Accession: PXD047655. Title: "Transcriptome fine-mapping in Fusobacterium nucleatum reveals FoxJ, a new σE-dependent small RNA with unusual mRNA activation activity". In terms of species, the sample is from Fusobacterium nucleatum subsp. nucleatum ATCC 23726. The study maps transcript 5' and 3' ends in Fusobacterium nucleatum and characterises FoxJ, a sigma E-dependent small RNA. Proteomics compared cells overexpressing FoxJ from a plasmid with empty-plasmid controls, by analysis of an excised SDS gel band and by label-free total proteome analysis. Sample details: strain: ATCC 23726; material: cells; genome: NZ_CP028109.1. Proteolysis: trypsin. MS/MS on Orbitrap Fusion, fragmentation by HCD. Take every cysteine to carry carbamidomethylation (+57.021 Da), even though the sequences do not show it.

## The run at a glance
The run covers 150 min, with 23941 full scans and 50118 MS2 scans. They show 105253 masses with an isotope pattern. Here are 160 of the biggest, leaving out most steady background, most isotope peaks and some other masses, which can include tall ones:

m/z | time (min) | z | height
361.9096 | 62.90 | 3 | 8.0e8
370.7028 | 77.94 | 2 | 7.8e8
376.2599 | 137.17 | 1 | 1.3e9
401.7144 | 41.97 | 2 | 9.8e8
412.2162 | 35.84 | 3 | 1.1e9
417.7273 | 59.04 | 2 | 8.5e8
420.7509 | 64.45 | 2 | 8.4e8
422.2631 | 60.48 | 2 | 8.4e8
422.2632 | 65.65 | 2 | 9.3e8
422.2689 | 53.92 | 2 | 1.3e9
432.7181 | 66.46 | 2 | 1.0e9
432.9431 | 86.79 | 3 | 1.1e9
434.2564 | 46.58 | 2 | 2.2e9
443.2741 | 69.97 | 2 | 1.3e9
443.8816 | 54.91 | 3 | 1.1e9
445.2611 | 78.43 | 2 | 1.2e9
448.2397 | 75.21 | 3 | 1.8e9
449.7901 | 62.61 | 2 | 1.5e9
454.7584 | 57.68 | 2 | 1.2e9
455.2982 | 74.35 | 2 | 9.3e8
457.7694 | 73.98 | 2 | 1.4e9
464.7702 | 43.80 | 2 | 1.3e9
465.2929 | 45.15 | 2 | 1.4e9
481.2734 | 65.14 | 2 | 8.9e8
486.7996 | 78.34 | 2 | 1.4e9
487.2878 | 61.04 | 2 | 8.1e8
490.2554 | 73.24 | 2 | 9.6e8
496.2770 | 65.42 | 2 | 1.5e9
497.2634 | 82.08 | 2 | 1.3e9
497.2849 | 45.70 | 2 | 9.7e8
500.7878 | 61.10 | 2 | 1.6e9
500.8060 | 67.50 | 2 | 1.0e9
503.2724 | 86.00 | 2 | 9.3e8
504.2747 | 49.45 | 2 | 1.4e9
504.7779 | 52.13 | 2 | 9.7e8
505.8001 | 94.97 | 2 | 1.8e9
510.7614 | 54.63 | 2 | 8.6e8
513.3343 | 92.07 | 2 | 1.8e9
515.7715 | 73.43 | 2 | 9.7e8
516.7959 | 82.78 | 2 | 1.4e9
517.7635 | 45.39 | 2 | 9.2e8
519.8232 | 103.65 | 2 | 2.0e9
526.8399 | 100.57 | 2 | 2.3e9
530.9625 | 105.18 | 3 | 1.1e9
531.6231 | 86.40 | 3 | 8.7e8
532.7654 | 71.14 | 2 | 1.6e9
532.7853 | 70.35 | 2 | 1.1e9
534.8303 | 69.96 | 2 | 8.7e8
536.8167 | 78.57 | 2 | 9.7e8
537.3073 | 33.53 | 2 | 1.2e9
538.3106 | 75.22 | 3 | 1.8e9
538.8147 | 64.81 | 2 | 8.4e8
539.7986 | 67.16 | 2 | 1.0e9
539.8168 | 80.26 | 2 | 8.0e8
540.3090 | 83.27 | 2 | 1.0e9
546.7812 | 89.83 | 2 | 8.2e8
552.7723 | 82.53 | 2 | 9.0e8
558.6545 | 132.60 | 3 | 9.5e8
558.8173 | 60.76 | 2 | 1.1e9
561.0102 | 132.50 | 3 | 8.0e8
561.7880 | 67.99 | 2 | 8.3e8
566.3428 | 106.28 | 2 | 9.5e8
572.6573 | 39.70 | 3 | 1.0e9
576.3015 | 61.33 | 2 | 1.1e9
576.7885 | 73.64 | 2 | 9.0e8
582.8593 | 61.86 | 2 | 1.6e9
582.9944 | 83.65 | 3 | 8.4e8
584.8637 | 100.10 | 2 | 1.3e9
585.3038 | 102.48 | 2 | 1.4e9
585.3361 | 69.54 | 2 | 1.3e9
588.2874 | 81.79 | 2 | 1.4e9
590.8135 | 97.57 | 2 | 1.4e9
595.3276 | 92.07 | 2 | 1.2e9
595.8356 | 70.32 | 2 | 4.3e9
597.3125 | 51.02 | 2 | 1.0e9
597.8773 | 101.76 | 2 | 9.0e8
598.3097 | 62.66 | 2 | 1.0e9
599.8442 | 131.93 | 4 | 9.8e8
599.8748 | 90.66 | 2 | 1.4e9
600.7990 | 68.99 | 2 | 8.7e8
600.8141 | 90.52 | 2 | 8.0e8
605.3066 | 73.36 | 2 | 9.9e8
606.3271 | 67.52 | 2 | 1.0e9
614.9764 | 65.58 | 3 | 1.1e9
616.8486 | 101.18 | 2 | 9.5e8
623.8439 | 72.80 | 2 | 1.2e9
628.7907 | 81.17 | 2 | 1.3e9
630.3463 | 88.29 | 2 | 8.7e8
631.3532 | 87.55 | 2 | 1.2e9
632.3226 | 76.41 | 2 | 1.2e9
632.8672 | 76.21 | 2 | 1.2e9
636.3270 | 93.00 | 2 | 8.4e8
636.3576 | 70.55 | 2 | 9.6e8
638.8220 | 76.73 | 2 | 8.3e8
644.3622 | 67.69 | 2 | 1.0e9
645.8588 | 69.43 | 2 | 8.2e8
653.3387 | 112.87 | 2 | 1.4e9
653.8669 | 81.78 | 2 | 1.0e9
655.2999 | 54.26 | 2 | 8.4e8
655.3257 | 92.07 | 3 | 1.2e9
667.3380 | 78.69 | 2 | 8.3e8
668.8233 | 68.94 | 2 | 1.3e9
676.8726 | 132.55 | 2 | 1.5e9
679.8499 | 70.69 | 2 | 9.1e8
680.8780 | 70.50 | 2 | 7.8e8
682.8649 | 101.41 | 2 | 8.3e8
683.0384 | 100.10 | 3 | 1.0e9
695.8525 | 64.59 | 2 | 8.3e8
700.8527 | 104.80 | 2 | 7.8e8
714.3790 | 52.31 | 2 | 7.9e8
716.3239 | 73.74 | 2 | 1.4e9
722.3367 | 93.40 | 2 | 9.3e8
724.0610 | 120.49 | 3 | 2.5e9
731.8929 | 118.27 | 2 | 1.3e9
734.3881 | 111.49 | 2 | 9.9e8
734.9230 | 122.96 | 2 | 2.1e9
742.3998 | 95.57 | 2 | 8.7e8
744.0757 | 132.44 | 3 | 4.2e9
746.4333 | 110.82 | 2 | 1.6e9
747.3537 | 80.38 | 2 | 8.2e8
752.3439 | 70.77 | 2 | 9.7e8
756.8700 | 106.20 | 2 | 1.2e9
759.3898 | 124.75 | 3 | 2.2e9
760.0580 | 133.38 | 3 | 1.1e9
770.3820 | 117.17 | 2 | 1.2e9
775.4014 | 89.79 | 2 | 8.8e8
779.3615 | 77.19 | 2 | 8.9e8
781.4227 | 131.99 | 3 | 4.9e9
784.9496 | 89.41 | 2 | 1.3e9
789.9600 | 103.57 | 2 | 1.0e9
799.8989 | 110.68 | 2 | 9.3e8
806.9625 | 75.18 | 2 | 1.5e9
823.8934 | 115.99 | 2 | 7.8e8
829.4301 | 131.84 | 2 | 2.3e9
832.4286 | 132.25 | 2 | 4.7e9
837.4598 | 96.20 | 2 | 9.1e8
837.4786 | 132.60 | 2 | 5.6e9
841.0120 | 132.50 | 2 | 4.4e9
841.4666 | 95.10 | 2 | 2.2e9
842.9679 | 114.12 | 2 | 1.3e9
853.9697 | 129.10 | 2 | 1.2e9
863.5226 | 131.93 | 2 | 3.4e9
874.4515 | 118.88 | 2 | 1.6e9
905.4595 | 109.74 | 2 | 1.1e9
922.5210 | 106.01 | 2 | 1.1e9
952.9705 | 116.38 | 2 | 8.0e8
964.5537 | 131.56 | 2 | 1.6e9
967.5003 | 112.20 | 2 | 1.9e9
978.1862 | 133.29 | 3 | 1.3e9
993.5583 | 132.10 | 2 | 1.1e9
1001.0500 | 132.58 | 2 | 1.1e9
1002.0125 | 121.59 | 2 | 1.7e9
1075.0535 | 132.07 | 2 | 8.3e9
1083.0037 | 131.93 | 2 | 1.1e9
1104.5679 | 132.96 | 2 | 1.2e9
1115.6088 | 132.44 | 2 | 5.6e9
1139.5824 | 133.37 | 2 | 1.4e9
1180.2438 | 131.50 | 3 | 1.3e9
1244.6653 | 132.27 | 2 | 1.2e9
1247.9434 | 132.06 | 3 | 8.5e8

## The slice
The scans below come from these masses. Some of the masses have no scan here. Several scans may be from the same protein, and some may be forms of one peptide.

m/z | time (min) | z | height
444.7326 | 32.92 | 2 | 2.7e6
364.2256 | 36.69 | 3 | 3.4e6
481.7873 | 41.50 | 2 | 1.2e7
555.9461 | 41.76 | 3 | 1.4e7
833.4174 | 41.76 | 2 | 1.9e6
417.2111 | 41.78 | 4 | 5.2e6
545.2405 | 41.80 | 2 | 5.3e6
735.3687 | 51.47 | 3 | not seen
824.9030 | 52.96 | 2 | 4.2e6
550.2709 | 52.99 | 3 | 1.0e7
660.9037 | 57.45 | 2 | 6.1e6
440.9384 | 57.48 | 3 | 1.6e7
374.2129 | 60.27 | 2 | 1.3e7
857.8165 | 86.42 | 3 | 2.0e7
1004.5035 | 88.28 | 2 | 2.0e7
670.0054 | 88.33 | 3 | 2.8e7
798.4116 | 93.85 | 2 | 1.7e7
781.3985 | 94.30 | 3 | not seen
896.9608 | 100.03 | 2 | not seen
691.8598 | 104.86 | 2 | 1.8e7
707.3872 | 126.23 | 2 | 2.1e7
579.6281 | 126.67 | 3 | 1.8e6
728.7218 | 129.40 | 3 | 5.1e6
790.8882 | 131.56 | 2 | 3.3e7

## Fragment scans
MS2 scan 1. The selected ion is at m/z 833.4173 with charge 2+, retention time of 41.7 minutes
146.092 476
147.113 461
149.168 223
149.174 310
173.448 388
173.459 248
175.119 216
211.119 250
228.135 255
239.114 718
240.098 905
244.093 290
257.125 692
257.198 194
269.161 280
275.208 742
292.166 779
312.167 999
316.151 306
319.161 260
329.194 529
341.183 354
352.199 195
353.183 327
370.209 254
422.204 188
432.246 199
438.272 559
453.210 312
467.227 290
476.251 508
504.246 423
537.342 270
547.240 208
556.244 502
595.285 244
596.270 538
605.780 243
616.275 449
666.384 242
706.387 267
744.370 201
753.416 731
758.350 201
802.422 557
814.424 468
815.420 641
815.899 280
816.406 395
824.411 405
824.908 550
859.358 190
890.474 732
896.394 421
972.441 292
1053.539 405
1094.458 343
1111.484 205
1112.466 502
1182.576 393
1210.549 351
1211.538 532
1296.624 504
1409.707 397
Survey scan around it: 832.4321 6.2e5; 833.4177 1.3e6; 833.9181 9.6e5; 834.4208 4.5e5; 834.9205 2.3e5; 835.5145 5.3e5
Match: QQLNEYHSEVYKK
P(correct): 99%
Could also be: none
Protein: Creatinase (HMPREF0397_1178, D5RD93)
Peak assignments: 147.113 [y1+]; 228.135 [internal LN]; 239.114 [b2-H2O+]; 240.098 [b2-NH3+]; 244.093 [internal NE]; 257.125 [b2+]; 257.198 [y2-H2O+]; 275.208 [y2+]; 292.166 [internal YK]; 316.151 [internal SEV]; 352.199 [b3-H2O+]; 353.183 [b3-NH3+]; 370.209 [b3+]; 438.272 [y3+]; 453.210 [internal HSEV]; 467.227 [b4-NH3+]; 537.342 [y4+]; 556.244 [b9-H2O++]; 595.285 [b5-H2O+]; 596.270 [b5-NH3+]; 605.780 [b10-H2O++]; 666.384 [y5+]; 753.416 [y6+]; 758.350 [b6-H2O+]; 824.411 [precursor-H2O++]; 824.908 [precursor-NH3++]; 890.474 [y7+]; 896.394 [b7-NH3+]; 1053.539 [y8+]; 1111.484 [b9-H2O+]; 1112.466 [b9-NH3+]; 1182.576 [y9+]; 1210.549 [b10-H2O+]; 1211.538 [b10-NH3+]; 1296.624 [y10+]; 1409.707 [y11+]

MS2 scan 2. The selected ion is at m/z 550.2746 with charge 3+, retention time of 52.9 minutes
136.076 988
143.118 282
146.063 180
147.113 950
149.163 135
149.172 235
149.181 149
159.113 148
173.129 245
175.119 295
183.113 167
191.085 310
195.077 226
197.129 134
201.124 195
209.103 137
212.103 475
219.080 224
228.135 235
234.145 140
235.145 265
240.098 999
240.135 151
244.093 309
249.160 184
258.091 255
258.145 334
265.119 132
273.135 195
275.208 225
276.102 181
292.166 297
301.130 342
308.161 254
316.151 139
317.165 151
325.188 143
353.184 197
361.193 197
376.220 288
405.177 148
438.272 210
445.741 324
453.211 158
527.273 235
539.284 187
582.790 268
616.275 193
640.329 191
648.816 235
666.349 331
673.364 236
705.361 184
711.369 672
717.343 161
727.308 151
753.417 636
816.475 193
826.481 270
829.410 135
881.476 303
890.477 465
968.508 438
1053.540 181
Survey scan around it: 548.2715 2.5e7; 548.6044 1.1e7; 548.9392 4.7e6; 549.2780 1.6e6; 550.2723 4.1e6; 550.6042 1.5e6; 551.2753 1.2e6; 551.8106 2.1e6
Against scan 1, this peptide measures about 17.02 Da lighter. Shared peaks include scan 1's y1+, y2+, y3+, y6+, y7+ and y8+. Shifted by that mass: that scan's b3+ to 353.184.
Match: (-17.03)-QQLNEYHSEVYKK
P(correct): 90%
Could also be: none
Protein: Creatinase (HMPREF0397_1178, D5RD93)
Peak assignments: 136.076 [imm(Y)]; 147.113 [y1+]; 212.103 [a2+]; 240.098 [b2+]; 275.208 [y2+]; 316.151 [internal SEV]; 325.188 [a3+]; 353.184 [b3+]; 438.272 [y3+]; 445.741 [y7++]; 453.211 [internal HSEV]; 527.273 [y8++]; 582.790 [y9-H2O++]; 648.816 [y10++]; 705.361 [y11++]; 753.417 [y6+]; 890.477 [y7+]; 1053.540 [y8+]

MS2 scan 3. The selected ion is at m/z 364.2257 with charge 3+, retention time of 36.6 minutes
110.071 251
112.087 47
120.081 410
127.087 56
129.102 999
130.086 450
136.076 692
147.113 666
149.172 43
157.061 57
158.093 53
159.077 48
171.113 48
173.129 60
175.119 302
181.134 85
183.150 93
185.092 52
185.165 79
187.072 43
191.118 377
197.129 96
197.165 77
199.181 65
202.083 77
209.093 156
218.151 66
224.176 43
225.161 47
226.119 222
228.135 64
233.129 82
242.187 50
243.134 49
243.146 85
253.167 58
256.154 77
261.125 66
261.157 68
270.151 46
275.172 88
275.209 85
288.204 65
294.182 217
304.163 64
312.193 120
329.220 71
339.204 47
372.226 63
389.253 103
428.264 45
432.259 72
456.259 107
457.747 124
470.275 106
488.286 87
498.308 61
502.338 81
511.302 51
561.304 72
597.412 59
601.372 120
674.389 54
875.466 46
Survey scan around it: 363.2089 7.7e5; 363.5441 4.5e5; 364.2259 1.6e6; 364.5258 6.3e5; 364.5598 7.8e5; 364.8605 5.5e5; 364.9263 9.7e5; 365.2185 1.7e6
Match: KLSPYLNKK
P(correct): 99%
Could also be: none
Protein: Creatinase (HMPREF0397_1178, D5RD93)
Peak assignments: 129.102 [y1-H2O+]; 130.086 [y1-NH3+]; 136.076 [imm(Y)]; 147.113 [y1+]; 224.176 [b2-H2O+]; 225.161 [b2-NH3+]; 242.187 [b2+]; 275.209 [y2+]; 312.193 [b3-NH3+]; 329.220 [b3+]; 372.226 [y3-NH3+]; 389.253 [y3+]; 502.338 [y4+]

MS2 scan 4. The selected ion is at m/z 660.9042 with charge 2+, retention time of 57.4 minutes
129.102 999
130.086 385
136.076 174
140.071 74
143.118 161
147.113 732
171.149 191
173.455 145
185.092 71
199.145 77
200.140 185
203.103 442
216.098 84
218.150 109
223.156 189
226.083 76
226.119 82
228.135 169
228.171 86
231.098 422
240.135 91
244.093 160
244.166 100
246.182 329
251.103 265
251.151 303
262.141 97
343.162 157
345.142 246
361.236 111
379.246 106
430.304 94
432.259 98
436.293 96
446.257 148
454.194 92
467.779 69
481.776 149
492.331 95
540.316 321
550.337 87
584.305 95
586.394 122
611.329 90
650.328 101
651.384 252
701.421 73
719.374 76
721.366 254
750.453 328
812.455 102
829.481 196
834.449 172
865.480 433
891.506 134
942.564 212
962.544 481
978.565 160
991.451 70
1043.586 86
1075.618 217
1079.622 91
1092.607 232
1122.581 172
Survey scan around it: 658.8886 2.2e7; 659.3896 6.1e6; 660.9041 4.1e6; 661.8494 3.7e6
Match: KIHIQDGVAIVK
P(correct): 99%
Could also be: none
Protein: Creatinase (HMPREF0397_1178, D5RD93)
Peak assignments: 129.102 [y1-H2O+]; 130.086 [y1-NH3+]; 147.113 [y1+]; 228.135 [internal GVA]; 228.171 [y2-H2O+]; 246.182 [y2+]; 343.162 [internal DGVA]; 361.236 [b3-H2O+]; 379.246 [b3+]; 430.304 [y4+]; 446.257 [b8++]; 481.776 [b9++]; 492.331 [b4+]; 540.316 [y10++]; 586.394 [y6+]; 701.421 [y7+]; 812.455 [y8-NH3+]; 829.481 [y8+]; 891.506 [b8+]; 942.564 [y9+]; 962.544 [b9+]; 1079.622 [y10+]

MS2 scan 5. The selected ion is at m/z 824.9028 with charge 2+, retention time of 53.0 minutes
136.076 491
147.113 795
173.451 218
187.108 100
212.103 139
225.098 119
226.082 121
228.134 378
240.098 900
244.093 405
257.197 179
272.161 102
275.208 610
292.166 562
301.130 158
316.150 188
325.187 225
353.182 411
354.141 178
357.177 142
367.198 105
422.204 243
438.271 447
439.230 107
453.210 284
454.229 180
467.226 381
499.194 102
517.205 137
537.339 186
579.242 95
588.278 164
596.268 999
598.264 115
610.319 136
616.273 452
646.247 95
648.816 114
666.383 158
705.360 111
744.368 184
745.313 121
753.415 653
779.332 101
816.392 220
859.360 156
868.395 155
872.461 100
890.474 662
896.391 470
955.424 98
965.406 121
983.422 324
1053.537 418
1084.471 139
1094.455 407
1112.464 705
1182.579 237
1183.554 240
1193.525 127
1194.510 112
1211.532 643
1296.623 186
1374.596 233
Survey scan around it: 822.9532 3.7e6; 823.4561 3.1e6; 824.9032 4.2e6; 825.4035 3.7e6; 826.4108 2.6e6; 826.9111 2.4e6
The same neutral mass as scan 2, at another charge and at about the same time. Recurring here: scan 2's y1+, y2+, y3+, y6+, y7+, y8+, y10++ and y11++.
Match: (-17.03)-QQLNEYHSEVYKK
P(correct): 99%
Could also be: none
Protein: Creatinase (HMPREF0397_1178, D5RD93)
Peak assignments: 136.076 [imm(Y)]; 147.113 [y1+]; 212.103 [a2+]; 225.098 [internal HS]; 226.082 [internal NE-H2O]; 228.134 [internal LN]; 240.098 [b2+]; 244.093 [internal NE]; 257.197 [y2-H2O+]; 275.208 [y2+]; 292.166 [internal YK]; 301.130 [internal YH]; 316.150 [internal SEV]; 325.187 [a3+]; 353.182 [b3+]; 354.141 [internal HSE]; 357.177 [internal LNE]; 438.271 [y3+]; 439.230 [a4+]; 453.210 [internal HSEV]; 467.226 [b4+]; 517.205 [internal EYHS]; 537.339 [y4+]; 579.242 [b5-NH3+]; 596.268 [b5+]; 648.816 [y10++]; 666.383 [y5+]; 705.360 [y11++]; 753.415 [y6+]; 816.392 [precursor-NH3++]; 868.395 [a7+]; 872.461 [y7-H2O+]; 890.474 [y7+]; 896.391 [b7+]; 955.424 [a8+]; 965.406 [b8-H2O+]; 983.422 [b8+]; 1053.537 [y8+]; 1084.471 [a9+]; 1094.455 [b9-H2O+]; 1112.464 [b9+]; 1182.579 [y9+]; 1193.525 [b10-H2O+]; 1194.510 [b10-NH3+]; 1211.532 [b10+]; 1296.623 [y10+]; 1374.596 [b11+]

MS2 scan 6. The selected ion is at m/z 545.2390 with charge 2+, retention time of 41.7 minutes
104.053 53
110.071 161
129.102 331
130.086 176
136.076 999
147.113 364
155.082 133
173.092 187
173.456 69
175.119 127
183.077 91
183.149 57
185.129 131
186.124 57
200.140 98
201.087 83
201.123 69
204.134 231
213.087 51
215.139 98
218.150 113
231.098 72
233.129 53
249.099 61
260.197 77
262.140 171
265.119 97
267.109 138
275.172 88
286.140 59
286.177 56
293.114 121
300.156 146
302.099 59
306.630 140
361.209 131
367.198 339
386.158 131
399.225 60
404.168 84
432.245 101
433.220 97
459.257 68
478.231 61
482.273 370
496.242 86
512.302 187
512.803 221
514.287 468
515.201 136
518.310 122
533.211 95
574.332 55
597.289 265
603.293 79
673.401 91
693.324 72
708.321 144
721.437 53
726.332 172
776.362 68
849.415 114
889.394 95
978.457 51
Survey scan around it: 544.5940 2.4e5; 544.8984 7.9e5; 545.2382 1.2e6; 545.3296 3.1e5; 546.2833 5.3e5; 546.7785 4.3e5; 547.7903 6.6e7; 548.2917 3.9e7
Match: EAYETEYGK
P(correct): 99%
Could also be: none
Protein: Creatinase (HMPREF0397_1178, D5RD93)
Peak assignments: 129.102 [y1-H2O+]; 130.086 [y1-NH3+]; 136.076 [imm(Y)]; 147.113 [y1+]; 173.092 [a2+]; 183.077 [b2-H2O+]; 186.124 [y2-H2O+]; 201.087 [b2+]; 204.134 [y2+]; 367.198 [y3+]; 478.231 [y4-H2O+]; 496.242 [y4+]; 597.289 [y5+]; 708.321 [y6-H2O+]; 726.332 [y6+]; 889.394 [y7+]

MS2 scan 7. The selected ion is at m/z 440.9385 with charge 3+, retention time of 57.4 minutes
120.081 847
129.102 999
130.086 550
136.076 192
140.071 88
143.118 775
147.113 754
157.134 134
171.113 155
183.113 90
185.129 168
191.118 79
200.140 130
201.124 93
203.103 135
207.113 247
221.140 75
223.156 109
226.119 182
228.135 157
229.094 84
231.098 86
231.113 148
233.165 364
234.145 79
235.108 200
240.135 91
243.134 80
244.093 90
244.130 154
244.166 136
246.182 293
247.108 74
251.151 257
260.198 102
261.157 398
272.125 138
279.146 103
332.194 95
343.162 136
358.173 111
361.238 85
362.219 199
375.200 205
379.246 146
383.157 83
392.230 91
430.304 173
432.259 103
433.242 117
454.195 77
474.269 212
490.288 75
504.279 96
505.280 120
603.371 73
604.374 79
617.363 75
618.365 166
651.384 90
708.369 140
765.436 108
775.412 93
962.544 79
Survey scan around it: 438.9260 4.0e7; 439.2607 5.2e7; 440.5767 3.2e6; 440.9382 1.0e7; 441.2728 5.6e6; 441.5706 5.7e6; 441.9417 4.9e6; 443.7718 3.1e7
Same neutral mass as scan 4, at another charge and at about the same time. Shared peaks include that scan's b3+, b9+, y1+, y2+ and y4+.
Match: KIHIQDGVAIVK
P(correct): 90%
Could also be: none
Protein: Creatinase (HMPREF0397_1178, D5RD93)
Peak assignments: 129.102 [y1-H2O+]; 130.086 [y1-NH3+]; 147.113 [y1+]; 228.135 [internal GVA]; 246.182 [y2+]; 272.125 [internal DGV]; 343.162 [internal DGVA]; 361.238 [b3-H2O+]; 362.219 [b3-NH3+]; 379.246 [b3+]; 430.304 [y4+]; 775.412 [b7-NH3+]; 962.544 [b9+]
Looks chimeric with: GLSFVNNK, 2+, precursor 439.74. Ions: 171.113 [b2+]; 261.157 [y2+]; 375.200 [y3+]; 474.269 [y4+]; 504.279 [b5+]; 708.369 [y6+]

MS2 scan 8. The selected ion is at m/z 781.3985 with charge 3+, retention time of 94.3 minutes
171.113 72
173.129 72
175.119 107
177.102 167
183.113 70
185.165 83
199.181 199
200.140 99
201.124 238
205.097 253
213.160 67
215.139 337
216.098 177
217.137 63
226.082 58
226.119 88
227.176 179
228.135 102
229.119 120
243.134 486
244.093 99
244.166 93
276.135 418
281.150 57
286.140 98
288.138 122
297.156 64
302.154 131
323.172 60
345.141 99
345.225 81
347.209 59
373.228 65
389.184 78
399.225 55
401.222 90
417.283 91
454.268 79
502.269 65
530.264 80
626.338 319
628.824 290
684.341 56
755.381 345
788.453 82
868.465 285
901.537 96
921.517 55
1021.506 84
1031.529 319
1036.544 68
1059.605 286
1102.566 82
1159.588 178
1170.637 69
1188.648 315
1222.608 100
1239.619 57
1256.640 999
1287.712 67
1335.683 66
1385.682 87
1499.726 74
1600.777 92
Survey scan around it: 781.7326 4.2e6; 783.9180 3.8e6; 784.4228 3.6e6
Match: LEVGMIVTNEPGAYIEGSHGIR
P(correct): 99%
Could also be: none
Protein: Creatinase (HMPREF0397_1178, D5RD93)
Peak assignments: 171.113 [internal GI]; 173.129 [internal VT-CO]; 175.119 [y1+]; 183.113 [internal VT-H2O]; 185.165 [internal IV-CO]; 201.124 [internal VT]; 213.160 [internal IV]; 215.139 [a2+]; 216.098 [internal TN]; 226.082 [internal NE-H2O]; 226.119 [internal PGA]; 229.119 [internal EV]; 243.134 [b2+]; 244.093 [internal NE]; 286.140 [internal EVG]; 288.138 [internal VGM]; 302.154 [internal GMI]; 345.141 [internal TNE]; 345.225 [y3+]; 389.184 [internal PGAY]; 399.225 [b4+]; 401.222 [internal VGMI]; 502.269 [a5+]; 530.264 [b5+]; 626.338 [y6+]; 628.824 [y12++]; 684.341 [y13-H2O++]; 755.381 [y7+]; 868.465 [y8+]; 1031.529 [y9+]; 1102.566 [y10+]; 1159.588 [y11+]; 1222.608 [b12-H2O+]; 1239.619 [y12-NH3+]; 1256.640 [y12+]; 1385.682 [y13+]; 1499.726 [y14+]; 1600.777 [y15+]

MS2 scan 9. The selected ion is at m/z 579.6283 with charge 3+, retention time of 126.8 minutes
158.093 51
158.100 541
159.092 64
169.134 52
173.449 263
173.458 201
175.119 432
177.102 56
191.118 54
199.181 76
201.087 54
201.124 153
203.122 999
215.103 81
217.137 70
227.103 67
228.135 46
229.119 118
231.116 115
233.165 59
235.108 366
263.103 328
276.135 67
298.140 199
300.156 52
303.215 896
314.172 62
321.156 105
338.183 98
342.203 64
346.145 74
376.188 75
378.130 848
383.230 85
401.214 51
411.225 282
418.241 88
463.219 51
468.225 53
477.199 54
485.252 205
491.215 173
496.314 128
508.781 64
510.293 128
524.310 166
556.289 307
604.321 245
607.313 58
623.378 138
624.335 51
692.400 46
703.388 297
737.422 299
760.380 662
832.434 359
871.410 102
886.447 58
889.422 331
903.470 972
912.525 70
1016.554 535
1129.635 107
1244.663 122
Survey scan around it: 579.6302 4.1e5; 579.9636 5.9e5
Match: MVDFDLLAEVWDKR
P(correct): 99%
Could also be: none
Protein: Creatinase (HMPREF0397_1178, D5RD93)
Peak assignments: 158.093 [y1-NH3+]; 159.092 [imm(W)]; 175.119 [y1+]; 201.087 [internal AE]; 201.124 [internal DL-CO]; 203.122 [a2+]; 215.103 [internal VD]; 229.119 [internal DL]; 231.116 [b2+]; 235.108 [internal DF-CO]; 263.103 [internal DF]; 300.156 [internal AEV]; 303.215 [y2+]; 314.172 [internal LAE]; 342.203 [internal DLL]; 346.145 [b3+]; 376.188 [internal FDL]; 378.130 [internal DFD]; 401.214 [y3-NH3+]; 418.241 [y3+]; 477.199 [internal VDFD]; 491.215 [internal DFDL]; 508.781 [y8++]; 604.321 [y4+]; 703.388 [y5+]; 832.434 [y6+]; 886.447 [y7-NH3+]; 903.470 [y7+]; 1016.554 [y8+]; 1129.635 [y9+]; 1244.663 [y10+]
Looks chimeric with: LPEALVNIEGFAFYR, 3+, precursor 580.31. Ions: 338.183 [y2+]; 411.225 [b4+]; 485.252 [y3+]; 524.310 [b5+]; 556.289 [y4+]; 623.378 [b6+]; 737.422 [b7+]; 760.380 [y6+]; 889.422 [y7+]

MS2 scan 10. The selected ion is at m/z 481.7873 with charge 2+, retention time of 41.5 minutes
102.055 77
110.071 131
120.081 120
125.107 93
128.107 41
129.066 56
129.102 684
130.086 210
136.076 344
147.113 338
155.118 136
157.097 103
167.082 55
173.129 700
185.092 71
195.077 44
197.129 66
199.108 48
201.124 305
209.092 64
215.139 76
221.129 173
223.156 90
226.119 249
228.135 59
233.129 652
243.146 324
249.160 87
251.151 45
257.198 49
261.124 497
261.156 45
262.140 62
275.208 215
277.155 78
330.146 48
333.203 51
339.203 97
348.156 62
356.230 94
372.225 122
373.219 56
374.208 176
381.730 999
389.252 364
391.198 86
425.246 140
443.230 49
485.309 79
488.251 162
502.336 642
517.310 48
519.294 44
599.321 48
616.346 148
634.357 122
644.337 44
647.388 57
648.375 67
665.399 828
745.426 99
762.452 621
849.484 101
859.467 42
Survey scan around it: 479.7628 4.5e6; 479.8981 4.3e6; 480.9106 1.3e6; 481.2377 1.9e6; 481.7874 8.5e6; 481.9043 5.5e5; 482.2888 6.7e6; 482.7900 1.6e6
Compared with scan 3, the neutral mass is about 128.10 Da lighter. Recurring here: that scan's y1+, y2+, y3+ and y4+. Shifted by that mass: scan 3's b3+ to 201.124 (b2+ here).
Match: LSPYLNKK
P(correct): 99%
Could also be: none
Protein: Creatinase (HMPREF0397_1178, D5RD93)
Peak assignments: 129.102 [y1-H2O+]; 130.086 [y1-NH3+]; 136.076 [imm(Y)]; 147.113 [y1+]; 157.097 [internal SP-CO]; 167.082 [internal SP-H2O]; 173.129 [a2+]; 185.092 [internal SP]; 201.124 [b2+]; 228.135 [internal LN]; 233.129 [internal PY-CO]; 243.146 [internal NK]; 249.160 [internal YL-CO]; 257.198 [y2-H2O+]; 261.124 [internal PY]; 275.208 [y2+]; 277.155 [internal YL]; 330.146 [internal SPY-H2O]; 333.203 [y5++]; 348.156 [internal SPY]; 356.230 [internal LNK]; 372.225 [y3-NH3+]; 373.219 [y6-NH3++]; 374.208 [internal PYL]; 381.730 [y6++]; 389.252 [y3+]; 391.198 [internal YLN]; 425.246 [y7++]; 443.230 [b4-H2O+]; 485.309 [y4-NH3+]; 488.251 [internal PYLN]; 502.336 [y4+]; 519.294 [internal YLNK]; 616.346 [internal PYLNK]; 648.375 [y5-NH3+]; 665.399 [y5+]; 745.426 [y6-NH3+]; 762.452 [y6+]; 849.484 [y7+]

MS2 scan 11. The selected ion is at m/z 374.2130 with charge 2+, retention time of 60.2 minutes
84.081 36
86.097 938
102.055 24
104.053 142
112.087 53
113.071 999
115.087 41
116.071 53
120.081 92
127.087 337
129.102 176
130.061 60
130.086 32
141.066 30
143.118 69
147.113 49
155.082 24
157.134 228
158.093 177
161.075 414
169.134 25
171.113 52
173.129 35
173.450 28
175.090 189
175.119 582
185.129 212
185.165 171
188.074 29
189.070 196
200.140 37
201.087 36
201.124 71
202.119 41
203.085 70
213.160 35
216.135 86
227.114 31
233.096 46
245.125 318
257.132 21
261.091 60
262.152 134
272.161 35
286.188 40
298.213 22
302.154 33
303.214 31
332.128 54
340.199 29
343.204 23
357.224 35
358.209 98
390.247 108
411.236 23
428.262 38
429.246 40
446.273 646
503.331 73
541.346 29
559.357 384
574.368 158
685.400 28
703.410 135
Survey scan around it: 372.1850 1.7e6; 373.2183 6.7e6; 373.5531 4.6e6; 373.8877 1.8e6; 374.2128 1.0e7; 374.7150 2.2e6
Match: GMLALSR
P(correct): 85%
Could also be: none
Protein: Creatinase (HMPREF0397_1178, D5RD93)
Peak assignments: 86.097 [imm(L/I)]; 104.053 [imm(M)]; 112.087 [imm(R-NH3)]; 157.134 [internal LA-CO]; 158.093 [y1-NH3+]; 161.075 [a2+]; 173.129 [internal LS-CO]; 175.119 [y1+]; 185.129 [internal LA]; 189.070 [b2+]; 201.124 [internal LS]; 245.125 [y2-NH3+]; 262.152 [y2+]; 272.161 [internal ALS]; 298.213 [internal LAL]; 302.154 [b3+]; 357.224 [y3-H2O+]; 358.209 [y3-NH3+]; 428.262 [y4-H2O+]; 429.246 [y4-NH3+]; 446.273 [y4+]; 541.346 [y5-H2O+]; 559.357 [y5+]
Looks chimeric with: IVAMEALSKR, 3+, precursor 373.22. Ions: 213.160 [b2+]; 303.214 [y2+]; 390.247 [y3+]; 503.331 [y4+]; 574.368 [y5+]; 703.410 [y6+]

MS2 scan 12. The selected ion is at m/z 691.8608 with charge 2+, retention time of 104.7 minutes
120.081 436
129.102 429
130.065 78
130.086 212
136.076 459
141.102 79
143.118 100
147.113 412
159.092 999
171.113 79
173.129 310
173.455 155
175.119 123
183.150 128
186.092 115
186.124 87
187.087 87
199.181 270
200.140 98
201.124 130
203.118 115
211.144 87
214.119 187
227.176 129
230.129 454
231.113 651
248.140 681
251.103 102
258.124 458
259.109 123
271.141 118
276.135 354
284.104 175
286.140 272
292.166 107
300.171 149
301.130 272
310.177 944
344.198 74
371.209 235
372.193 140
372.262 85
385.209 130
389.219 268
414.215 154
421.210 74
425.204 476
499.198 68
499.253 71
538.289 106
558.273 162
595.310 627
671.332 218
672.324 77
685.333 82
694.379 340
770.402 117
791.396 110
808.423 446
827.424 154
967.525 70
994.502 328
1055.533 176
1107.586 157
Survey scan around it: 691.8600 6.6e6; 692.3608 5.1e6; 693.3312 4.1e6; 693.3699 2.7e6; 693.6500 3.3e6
Match: QFLWNVGIDYK
P(correct): 99%
Could also be: none
Protein: Creatinase (HMPREF0397_1178, D5RD93)
Peak assignments: 120.081 [imm(F)]; 129.102 [y1-H2O+]; 130.086 [y1-NH3+]; 136.076 [imm(Y)]; 143.118 [internal GI-CO]; 147.113 [y1+]; 159.092 [imm(W)]; 171.113 [internal GI]; 186.124 [internal NV-CO]; 214.119 [internal NV]; 248.140 [a2+]; 258.124 [b2-H2O+]; 259.109 [b2-NH3+]; 271.141 [internal NVG]; 276.135 [b2+]; 286.140 [internal GID]; 292.166 [y2-H2O+]; 300.171 [internal LW]; 301.130 [internal WN]; 310.177 [y2+]; 371.209 [b3-H2O+]; 372.193 [b3-NH3+]; 385.209 [internal VGID]; 389.219 [b3+]; 414.215 [internal LWN]; 425.204 [y3+]; 538.289 [y4+]; 558.273 [b4-NH3+]; 595.310 [y5+]; 671.332 [b5-H2O+]; 694.379 [y6+]; 770.402 [b6-H2O+]; 791.396 [y7-NH3+]; 808.423 [y7+]; 827.424 [b7-H2O+]; 994.502 [y8+]; 1055.533 [b9-H2O+]; 1107.586 [y9+]

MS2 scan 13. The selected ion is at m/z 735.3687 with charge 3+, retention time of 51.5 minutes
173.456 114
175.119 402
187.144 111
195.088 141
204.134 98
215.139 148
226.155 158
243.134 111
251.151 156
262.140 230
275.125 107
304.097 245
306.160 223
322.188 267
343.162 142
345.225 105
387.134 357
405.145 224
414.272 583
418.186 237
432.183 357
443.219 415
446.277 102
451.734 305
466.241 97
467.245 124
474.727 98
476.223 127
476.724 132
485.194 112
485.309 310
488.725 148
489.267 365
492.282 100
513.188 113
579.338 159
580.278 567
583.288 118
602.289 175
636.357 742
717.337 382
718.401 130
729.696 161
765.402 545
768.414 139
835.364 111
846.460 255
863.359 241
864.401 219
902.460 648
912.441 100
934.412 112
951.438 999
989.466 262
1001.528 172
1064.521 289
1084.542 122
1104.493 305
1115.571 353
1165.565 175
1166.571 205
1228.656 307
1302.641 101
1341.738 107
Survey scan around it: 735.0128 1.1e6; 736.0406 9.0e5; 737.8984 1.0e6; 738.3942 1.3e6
Match: CGTGHGVGHILNVHEGPHGIR
P(correct): 99%
Could also be: none
Protein: Creatinase (HMPREF0397_1178, D5RD93)
Peak assignments: 175.119 [y1+]; 345.225 [y3+]; 432.183 [b9++]; 443.219 [y8-NH3++]; 451.734 [y8++]; 485.194 [a5+]; 488.725 [b10++]; 513.188 [b5+]; 579.338 [y5+]; 602.289 [b12++]; 636.357 [y6+]; 729.696 [precursor-NH3+++]; 765.402 [y7+]; 768.414 [y14++]; 835.364 [a9+]; 846.460 [y16++]; 863.359 [b9+]; 902.460 [y8+]; 1001.528 [y9+]; 1115.571 [y10+]; 1228.656 [y11+]; 1302.641 [b13+]; 1341.738 [y12+]
Looks chimeric with: DGMTISFHHHMR, 2+, precursor 734.83. Ions: 304.097 [b3+]; 306.160 [y2+]; 405.145 [b4+]; 580.278 [y4+]; 717.337 [y5+]; 864.401 [y6+]; 951.438 [y7+]; 1064.521 [y8+]; 1165.565 [y9+]

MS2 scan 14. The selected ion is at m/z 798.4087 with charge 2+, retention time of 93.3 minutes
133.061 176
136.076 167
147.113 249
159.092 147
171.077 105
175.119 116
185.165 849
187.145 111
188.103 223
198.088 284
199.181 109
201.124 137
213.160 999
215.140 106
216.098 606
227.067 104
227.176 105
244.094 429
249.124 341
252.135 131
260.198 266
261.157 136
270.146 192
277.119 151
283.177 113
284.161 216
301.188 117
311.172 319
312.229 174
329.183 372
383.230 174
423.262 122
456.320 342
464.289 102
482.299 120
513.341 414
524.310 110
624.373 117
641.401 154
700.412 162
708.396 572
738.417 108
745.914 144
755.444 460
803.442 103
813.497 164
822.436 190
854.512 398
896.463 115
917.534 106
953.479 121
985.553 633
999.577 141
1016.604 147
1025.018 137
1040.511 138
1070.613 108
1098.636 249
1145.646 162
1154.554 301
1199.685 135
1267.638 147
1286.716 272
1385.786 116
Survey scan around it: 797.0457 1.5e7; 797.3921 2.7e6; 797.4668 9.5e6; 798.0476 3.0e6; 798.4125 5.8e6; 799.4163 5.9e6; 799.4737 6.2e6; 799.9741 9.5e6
Match: NTLINSMNPSTYLK
P(correct): 99%
Could also be: none
Protein: Creatinase (HMPREF0397_1178, D5RD93)
Peak assignments: 136.076 [imm(Y)]; 147.113 [y1+]; 188.103 [a2+]; 198.088 [b2-H2O+]; 216.098 [b2+]; 260.198 [y2+]; 301.188 [a3+]; 311.172 [b3-H2O+]; 329.183 [b3+]; 423.262 [y3+]; 524.310 [y4+]; 708.396 [y6+]; 822.436 [y7+]; 953.479 [y8+]; 1040.511 [y9+]; 1154.554 [y10+]; 1267.638 [y11+]

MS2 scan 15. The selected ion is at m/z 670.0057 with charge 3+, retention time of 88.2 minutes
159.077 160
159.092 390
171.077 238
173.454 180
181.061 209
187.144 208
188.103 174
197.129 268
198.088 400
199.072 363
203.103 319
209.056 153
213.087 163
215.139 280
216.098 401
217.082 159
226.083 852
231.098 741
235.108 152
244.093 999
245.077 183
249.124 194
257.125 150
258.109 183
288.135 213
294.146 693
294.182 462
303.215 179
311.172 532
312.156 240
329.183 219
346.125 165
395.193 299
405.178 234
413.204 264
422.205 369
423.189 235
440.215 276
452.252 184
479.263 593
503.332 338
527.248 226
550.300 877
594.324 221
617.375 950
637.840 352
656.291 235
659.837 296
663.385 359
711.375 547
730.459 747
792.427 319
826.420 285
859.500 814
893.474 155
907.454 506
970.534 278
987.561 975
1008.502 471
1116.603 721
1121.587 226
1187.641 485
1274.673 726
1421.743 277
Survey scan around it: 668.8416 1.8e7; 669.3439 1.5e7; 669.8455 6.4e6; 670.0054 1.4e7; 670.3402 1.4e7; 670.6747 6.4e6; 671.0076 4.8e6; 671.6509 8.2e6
Match: ENITEFSAEQEINSLRK
P(correct): 99%
Could also be: none
Protein: Creatinase (HMPREF0397_1178, D5RD93)
Peak assignments: 159.077 [internal SA]; 187.144 [internal IT-CO]; 197.129 [internal IT-H2O]; 203.103 [internal TE-CO]; 213.087 [internal TE-H2O]; 215.139 [internal IT]; 216.098 [a2+]; 226.083 [b2-H2O+]; 231.098 [internal TE]; 235.108 [internal FS]; 244.093 [b2+]; 258.109 [internal EQ]; 303.215 [y2+]; 329.183 [a3+]; 440.215 [b4-H2O+]; 503.332 [y4+]; 594.324 [y10++]; 617.375 [y5+]; 637.840 [y11++]; 711.375 [y12++]; 730.459 [y6+]; 826.420 [y14++]; 859.500 [y7+]; 970.534 [y8-NH3+]; 987.561 [y8+]; 1116.603 [y9+]; 1187.641 [y10+]; 1274.673 [y11+]; 1421.743 [y12+]

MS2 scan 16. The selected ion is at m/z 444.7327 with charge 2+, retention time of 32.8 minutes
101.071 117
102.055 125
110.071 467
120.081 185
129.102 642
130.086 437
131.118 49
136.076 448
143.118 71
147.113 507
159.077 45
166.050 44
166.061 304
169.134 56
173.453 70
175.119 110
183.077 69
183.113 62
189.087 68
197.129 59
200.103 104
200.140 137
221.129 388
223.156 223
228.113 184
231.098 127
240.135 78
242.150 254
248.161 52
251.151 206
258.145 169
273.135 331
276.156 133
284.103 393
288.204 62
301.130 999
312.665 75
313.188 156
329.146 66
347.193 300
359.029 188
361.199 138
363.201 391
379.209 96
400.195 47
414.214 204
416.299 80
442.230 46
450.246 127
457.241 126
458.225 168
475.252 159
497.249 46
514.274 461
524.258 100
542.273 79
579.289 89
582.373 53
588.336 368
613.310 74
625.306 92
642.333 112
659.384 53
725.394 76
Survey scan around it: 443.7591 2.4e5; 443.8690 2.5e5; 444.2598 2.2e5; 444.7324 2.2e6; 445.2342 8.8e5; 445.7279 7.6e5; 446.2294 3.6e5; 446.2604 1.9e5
Match: YHIQAEK
P(correct): 99%
Could also be: none
Protein: Creatinase (HMPREF0397_1178, D5RD93)
Peak assignments: 101.071 [imm(Q)]; 102.055 [imm(E)]; 110.071 [imm(H)]; 129.102 [y1-H2O+]; 130.086 [y1-NH3+]; 136.076 [imm(Y)]; 147.113 [y1+]; 200.103 [internal QA]; 223.156 [internal HI-CO]; 242.150 [internal IQ]; 251.151 [internal HI]; 258.145 [y2-H2O+]; 273.135 [a2+]; 276.156 [y2+]; 301.130 [b2+]; 313.188 [internal IQA]; 329.146 [internal QAE]; 347.193 [y3+]; 363.201 [y6++]; 379.209 [internal HIQ]; 414.214 [b3+]; 442.230 [internal IQAE]; 450.246 [internal HIQA]; 457.241 [y4-H2O+]; 458.225 [y4-NH3+]; 475.252 [y4+]; 514.274 [a4+]; 524.258 [b4-H2O+]; 542.273 [b4+]; 588.336 [y5+]; 613.310 [b5+]; 725.394 [y6+]

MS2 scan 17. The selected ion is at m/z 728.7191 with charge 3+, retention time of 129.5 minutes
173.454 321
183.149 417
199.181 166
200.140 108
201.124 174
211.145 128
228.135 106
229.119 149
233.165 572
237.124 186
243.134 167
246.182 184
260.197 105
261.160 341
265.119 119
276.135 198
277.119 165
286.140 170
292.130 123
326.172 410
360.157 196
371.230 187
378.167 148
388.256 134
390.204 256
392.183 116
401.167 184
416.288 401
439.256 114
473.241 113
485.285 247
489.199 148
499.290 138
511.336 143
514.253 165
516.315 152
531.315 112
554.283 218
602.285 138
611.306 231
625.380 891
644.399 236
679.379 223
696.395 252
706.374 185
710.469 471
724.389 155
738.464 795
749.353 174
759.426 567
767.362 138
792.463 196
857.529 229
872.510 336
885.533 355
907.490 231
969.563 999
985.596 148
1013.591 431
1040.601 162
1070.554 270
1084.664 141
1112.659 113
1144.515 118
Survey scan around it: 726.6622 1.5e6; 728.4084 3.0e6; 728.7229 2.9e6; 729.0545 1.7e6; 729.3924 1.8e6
Match: FLEFETITYAPIDLDGIVK
P(correct): 99%
Could also be: none
Protein: Creatinase (HMPREF0397_1178, D5RD93)
Peak assignments: 233.165 [a2+]; 246.182 [y2+]; 261.160 [b2+]; 286.140 [internal LDG]; 326.172 [internal PID]; 360.157 [internal FET-H2O]; 378.167 [internal FET]; 390.204 [b3+]; 401.167 [internal DLDG]; 416.288 [y4+]; 439.256 [internal PIDL]; 485.285 [y9++]; 531.315 [y5+]; 554.283 [internal PIDLD]; 611.306 [internal PIDLDG]; 644.399 [y6+]; 749.353 [b6-H2O+]; 759.426 [y7+]; 767.362 [b6+]; 872.510 [y8+]; 969.563 [y9+]; 1040.601 [y10+]
Looks chimeric with: RQLLNIFQVYDLYQQLK, 3+, precursor 728.07. Ions: 260.197 [y2+]; 388.256 [y3+]; 511.336 [b4+]; 516.315 [y4+]; 625.380 [b5+]; 679.379 [y5+]; 738.464 [b6+]; 792.463 [y6+]; 885.533 [b7+]; 907.490 [y7+]; 1013.591 [b8+]; 1070.554 [y8+]; 1112.659 [b9+]

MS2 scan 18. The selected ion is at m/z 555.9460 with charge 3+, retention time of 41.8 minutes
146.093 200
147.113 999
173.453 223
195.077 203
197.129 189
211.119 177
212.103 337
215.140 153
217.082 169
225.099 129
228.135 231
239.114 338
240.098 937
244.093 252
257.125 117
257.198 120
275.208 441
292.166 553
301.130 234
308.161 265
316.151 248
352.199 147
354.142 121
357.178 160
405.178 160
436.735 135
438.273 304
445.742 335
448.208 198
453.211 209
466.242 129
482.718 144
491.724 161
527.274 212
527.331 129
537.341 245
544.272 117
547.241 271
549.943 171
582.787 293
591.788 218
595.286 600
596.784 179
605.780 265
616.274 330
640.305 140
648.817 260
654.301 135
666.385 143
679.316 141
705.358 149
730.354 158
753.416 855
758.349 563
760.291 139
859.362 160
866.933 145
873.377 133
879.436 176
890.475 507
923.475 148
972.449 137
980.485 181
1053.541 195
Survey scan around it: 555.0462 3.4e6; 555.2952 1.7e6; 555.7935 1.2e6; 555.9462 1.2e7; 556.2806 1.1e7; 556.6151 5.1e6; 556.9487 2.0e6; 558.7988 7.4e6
The same neutral mass as scan 1, at another charge and at about the same time. Recurring here: scan 1's y1+, y2+, y3+, y4+, y5+, y6+, y7+ and y8+.
Match: QQLNEYHSEVYKK
P(correct): 99%
Could also be: none
Protein: Creatinase (HMPREF0397_1178, D5RD93)
Peak assignments: 147.113 [y1+]; 217.082 [internal SE]; 225.099 [internal HS]; 228.135 [internal LN]; 239.114 [b2-H2O+]; 240.098 [b2-NH3+]; 244.093 [internal NE]; 257.125 [b2+]; 257.198 [y2-H2O+]; 275.208 [y2+]; 292.166 [internal YK]; 301.130 [internal YH]; 316.151 [internal SEV]; 352.199 [b3-H2O+]; 354.142 [internal HSE]; 357.178 [internal LNE]; 436.735 [y7-H2O++]; 438.273 [y3+]; 445.742 [y7++]; 448.208 [b7-H2O++]; 453.211 [internal HSEV]; 466.242 [b4-H2O+]; 491.724 [b8-H2O++]; 527.274 [y8++]; 537.341 [y4+]; 549.943 [precursor-H2O+++]; 582.787 [y9-H2O++]; 595.286 [b5-H2O+]; 605.780 [b10-H2O++]; 640.305 [y10-NH3++]; 648.817 [y10++]; 666.385 [y5+]; 705.358 [y11++]; 753.416 [y6+]; 758.349 [b6-H2O+]; 890.475 [y7+]; 1053.541 [y8+]

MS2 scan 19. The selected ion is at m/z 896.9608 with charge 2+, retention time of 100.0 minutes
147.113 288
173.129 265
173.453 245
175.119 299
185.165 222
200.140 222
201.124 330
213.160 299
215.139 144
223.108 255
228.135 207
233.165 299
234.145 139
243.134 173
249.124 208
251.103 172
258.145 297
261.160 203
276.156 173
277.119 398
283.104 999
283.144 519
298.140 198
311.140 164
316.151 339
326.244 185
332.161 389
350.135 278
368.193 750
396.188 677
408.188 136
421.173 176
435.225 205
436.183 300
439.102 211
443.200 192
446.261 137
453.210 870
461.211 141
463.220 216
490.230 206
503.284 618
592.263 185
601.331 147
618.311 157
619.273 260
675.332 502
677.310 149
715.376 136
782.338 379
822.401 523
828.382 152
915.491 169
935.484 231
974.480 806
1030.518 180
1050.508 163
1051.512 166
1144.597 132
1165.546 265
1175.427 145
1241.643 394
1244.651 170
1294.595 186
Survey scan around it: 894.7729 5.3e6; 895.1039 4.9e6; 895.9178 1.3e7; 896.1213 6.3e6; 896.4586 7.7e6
Match: (-17.03)-QGNLGVPTYQEYIISK
P(correct): 90%
Could also be: none
Protein: Creatinase (HMPREF0397_1178, D5RD93)
Peak assignments: 147.113 [y1+]; 234.145 [y2+]; 283.104 [b3+]; 368.193 [a4+]; 396.188 [b4+]; 421.173 [internal YQE]; 436.183 [b5-NH3+]; 453.210 [b5+]; 490.230 [internal PTYQ]; 619.273 [internal PTYQE]; 782.338 [internal PTYQEY]; 1144.597 [y9+]; 1241.643 [y10+]
Looks chimeric with: ISDFIEIPSINTEADK, 2+, precursor 896.45. Ions: 201.124 [b2+]; 316.151 [b3+]; 463.220 [b4+]; 677.310 [y6+]; 974.480 [y9+]

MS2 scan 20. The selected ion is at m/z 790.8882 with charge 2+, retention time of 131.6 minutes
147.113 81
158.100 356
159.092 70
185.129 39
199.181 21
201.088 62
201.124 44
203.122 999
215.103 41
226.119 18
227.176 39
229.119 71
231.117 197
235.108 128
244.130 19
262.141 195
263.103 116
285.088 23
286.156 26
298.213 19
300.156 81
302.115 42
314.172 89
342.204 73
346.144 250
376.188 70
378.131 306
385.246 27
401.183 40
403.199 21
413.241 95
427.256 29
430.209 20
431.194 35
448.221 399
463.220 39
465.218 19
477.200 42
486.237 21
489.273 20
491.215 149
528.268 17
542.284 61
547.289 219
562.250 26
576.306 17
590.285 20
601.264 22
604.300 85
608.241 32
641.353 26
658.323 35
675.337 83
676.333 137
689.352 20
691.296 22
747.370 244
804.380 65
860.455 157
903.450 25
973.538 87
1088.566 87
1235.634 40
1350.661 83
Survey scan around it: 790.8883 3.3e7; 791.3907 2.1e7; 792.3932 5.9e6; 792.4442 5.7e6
Relative to scan 9, this peptide measures about 156.10 Da lighter. Recurring here: scan 9's b2+ and b3+. Moved by the same mass: scan 9's y2+ to 147.113 (y1+ here), y3+ to 262.141 (y2+ here), y4+ to 448.221 (y3+ here), y5+ to 547.289 (y4+ here), y6+ to 676.333 (y5+ here).
Match: MVDFDLLAEVWDK
P(correct): 99%
Could also be: none
Protein: Creatinase (HMPREF0397_1178, D5RD93)
Peak assignments: 147.113 [y1+]; 159.092 [imm(W)]; 185.129 [internal LA]; 199.181 [internal LL-CO]; 201.088 [internal AE]; 201.124 [internal DL-CO]; 203.122 [a2+]; 215.103 [internal VD]; 227.176 [internal LL]; 229.119 [internal DL]; 231.117 [b2+]; 235.108 [internal DF-CO]; 244.130 [y2-H2O+]; 262.141 [y2+]; 263.103 [internal DF]; 286.156 [internal VW]; 298.213 [internal LLA]; 300.156 [internal AEV]; 302.115 [internal WD]; 314.172 [internal LAE]; 342.204 [internal DLL]; 346.144 [b3+]; 376.188 [internal FDL]; 378.131 [internal DFD]; 401.183 [internal VWD]; 413.241 [internal DLLA]; 427.256 [internal LLAE]; 430.209 [y3-H2O+]; 431.194 [y3-NH3+]; 448.221 [y3+]; 477.200 [internal VDFD]; 486.237 [internal AEVW]; 489.273 [internal FDLL]; 491.215 [internal DFDL]; 547.289 [y4+]; 608.241 [b5+]; 658.323 [y5-H2O+]; 676.333 [y5+]; 747.370 [y6+]; 860.455 [y7+]; 973.538 [y8+]; 1088.566 [y9+]; 1235.634 [y10+]; 1350.661 [y11+]

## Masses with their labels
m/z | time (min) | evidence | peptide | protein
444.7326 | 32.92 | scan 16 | YHIQAEK | Creatinase (D5RD93)
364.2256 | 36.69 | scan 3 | KLSPYLNKK | Creatinase (D5RD93)
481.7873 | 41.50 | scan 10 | LSPYLNKK | Creatinase (D5RD93)
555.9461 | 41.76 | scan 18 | QQLNEYHSEVYKK | Creatinase (D5RD93)
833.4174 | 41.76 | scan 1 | QQLNEYHSEVYKK | Creatinase (D5RD93)
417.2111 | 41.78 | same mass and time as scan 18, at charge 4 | QQLNEYHSEVYKK | Creatinase (D5RD93)
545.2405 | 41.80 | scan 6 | EAYETEYGK | Creatinase (D5RD93)
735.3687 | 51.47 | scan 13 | CGTGHGVGHILNVHEGPHGIR | Creatinase (D5RD93)
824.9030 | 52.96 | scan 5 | (-17.03)-QQLNEYHSEVYKK | Creatinase (D5RD93)
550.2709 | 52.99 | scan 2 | (-17.03)-QQLNEYHSEVYKK | Creatinase (D5RD93)
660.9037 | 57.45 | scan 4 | KIHIQDGVAIVK | Creatinase (D5RD93)
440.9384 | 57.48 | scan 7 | KIHIQDGVAIVK | Creatinase (D5RD93)
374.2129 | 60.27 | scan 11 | GMLALSR | Creatinase (D5RD93)
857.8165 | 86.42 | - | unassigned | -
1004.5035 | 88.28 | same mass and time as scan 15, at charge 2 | ENITEFSAEQEINSLRK | Creatinase (D5RD93)
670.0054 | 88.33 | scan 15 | ENITEFSAEQEINSLRK | Creatinase (D5RD93)
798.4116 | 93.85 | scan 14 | NTLINSMNPSTYLK | Creatinase (D5RD93)
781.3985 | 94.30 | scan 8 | LEVGMIVTNEPGAYIEGSHGIR | Creatinase (D5RD93)
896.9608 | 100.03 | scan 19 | (-17.03)-QGNLGVPTYQEYIISK | Creatinase (D5RD93)
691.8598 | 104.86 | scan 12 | QFLWNVGIDYK | Creatinase (D5RD93)
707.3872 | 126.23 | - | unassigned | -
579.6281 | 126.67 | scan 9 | MVDFDLLAEVWDKR | Creatinase (D5RD93)
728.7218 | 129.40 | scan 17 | FLEFETITYAPIDLDGIVK | Creatinase (D5RD93)
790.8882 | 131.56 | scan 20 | MVDFDLLAEVWDK | Creatinase (D5RD93)

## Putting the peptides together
- Scans 1, 2, 3, 4, 5, 6, 7, 8, 9, 10, 11, 12, 13, 14, 15, 16, 17, 18, 19 and 20: 16 peptides of Creatinase (HMPREF0397_1178, D5RD93). These scans cover residues 70-76, 88-103, 133-146, 280-293, 306-317, 329-345, 423-429, 447-478, 486-507, 516-543 and 552-572 of its 584 residues.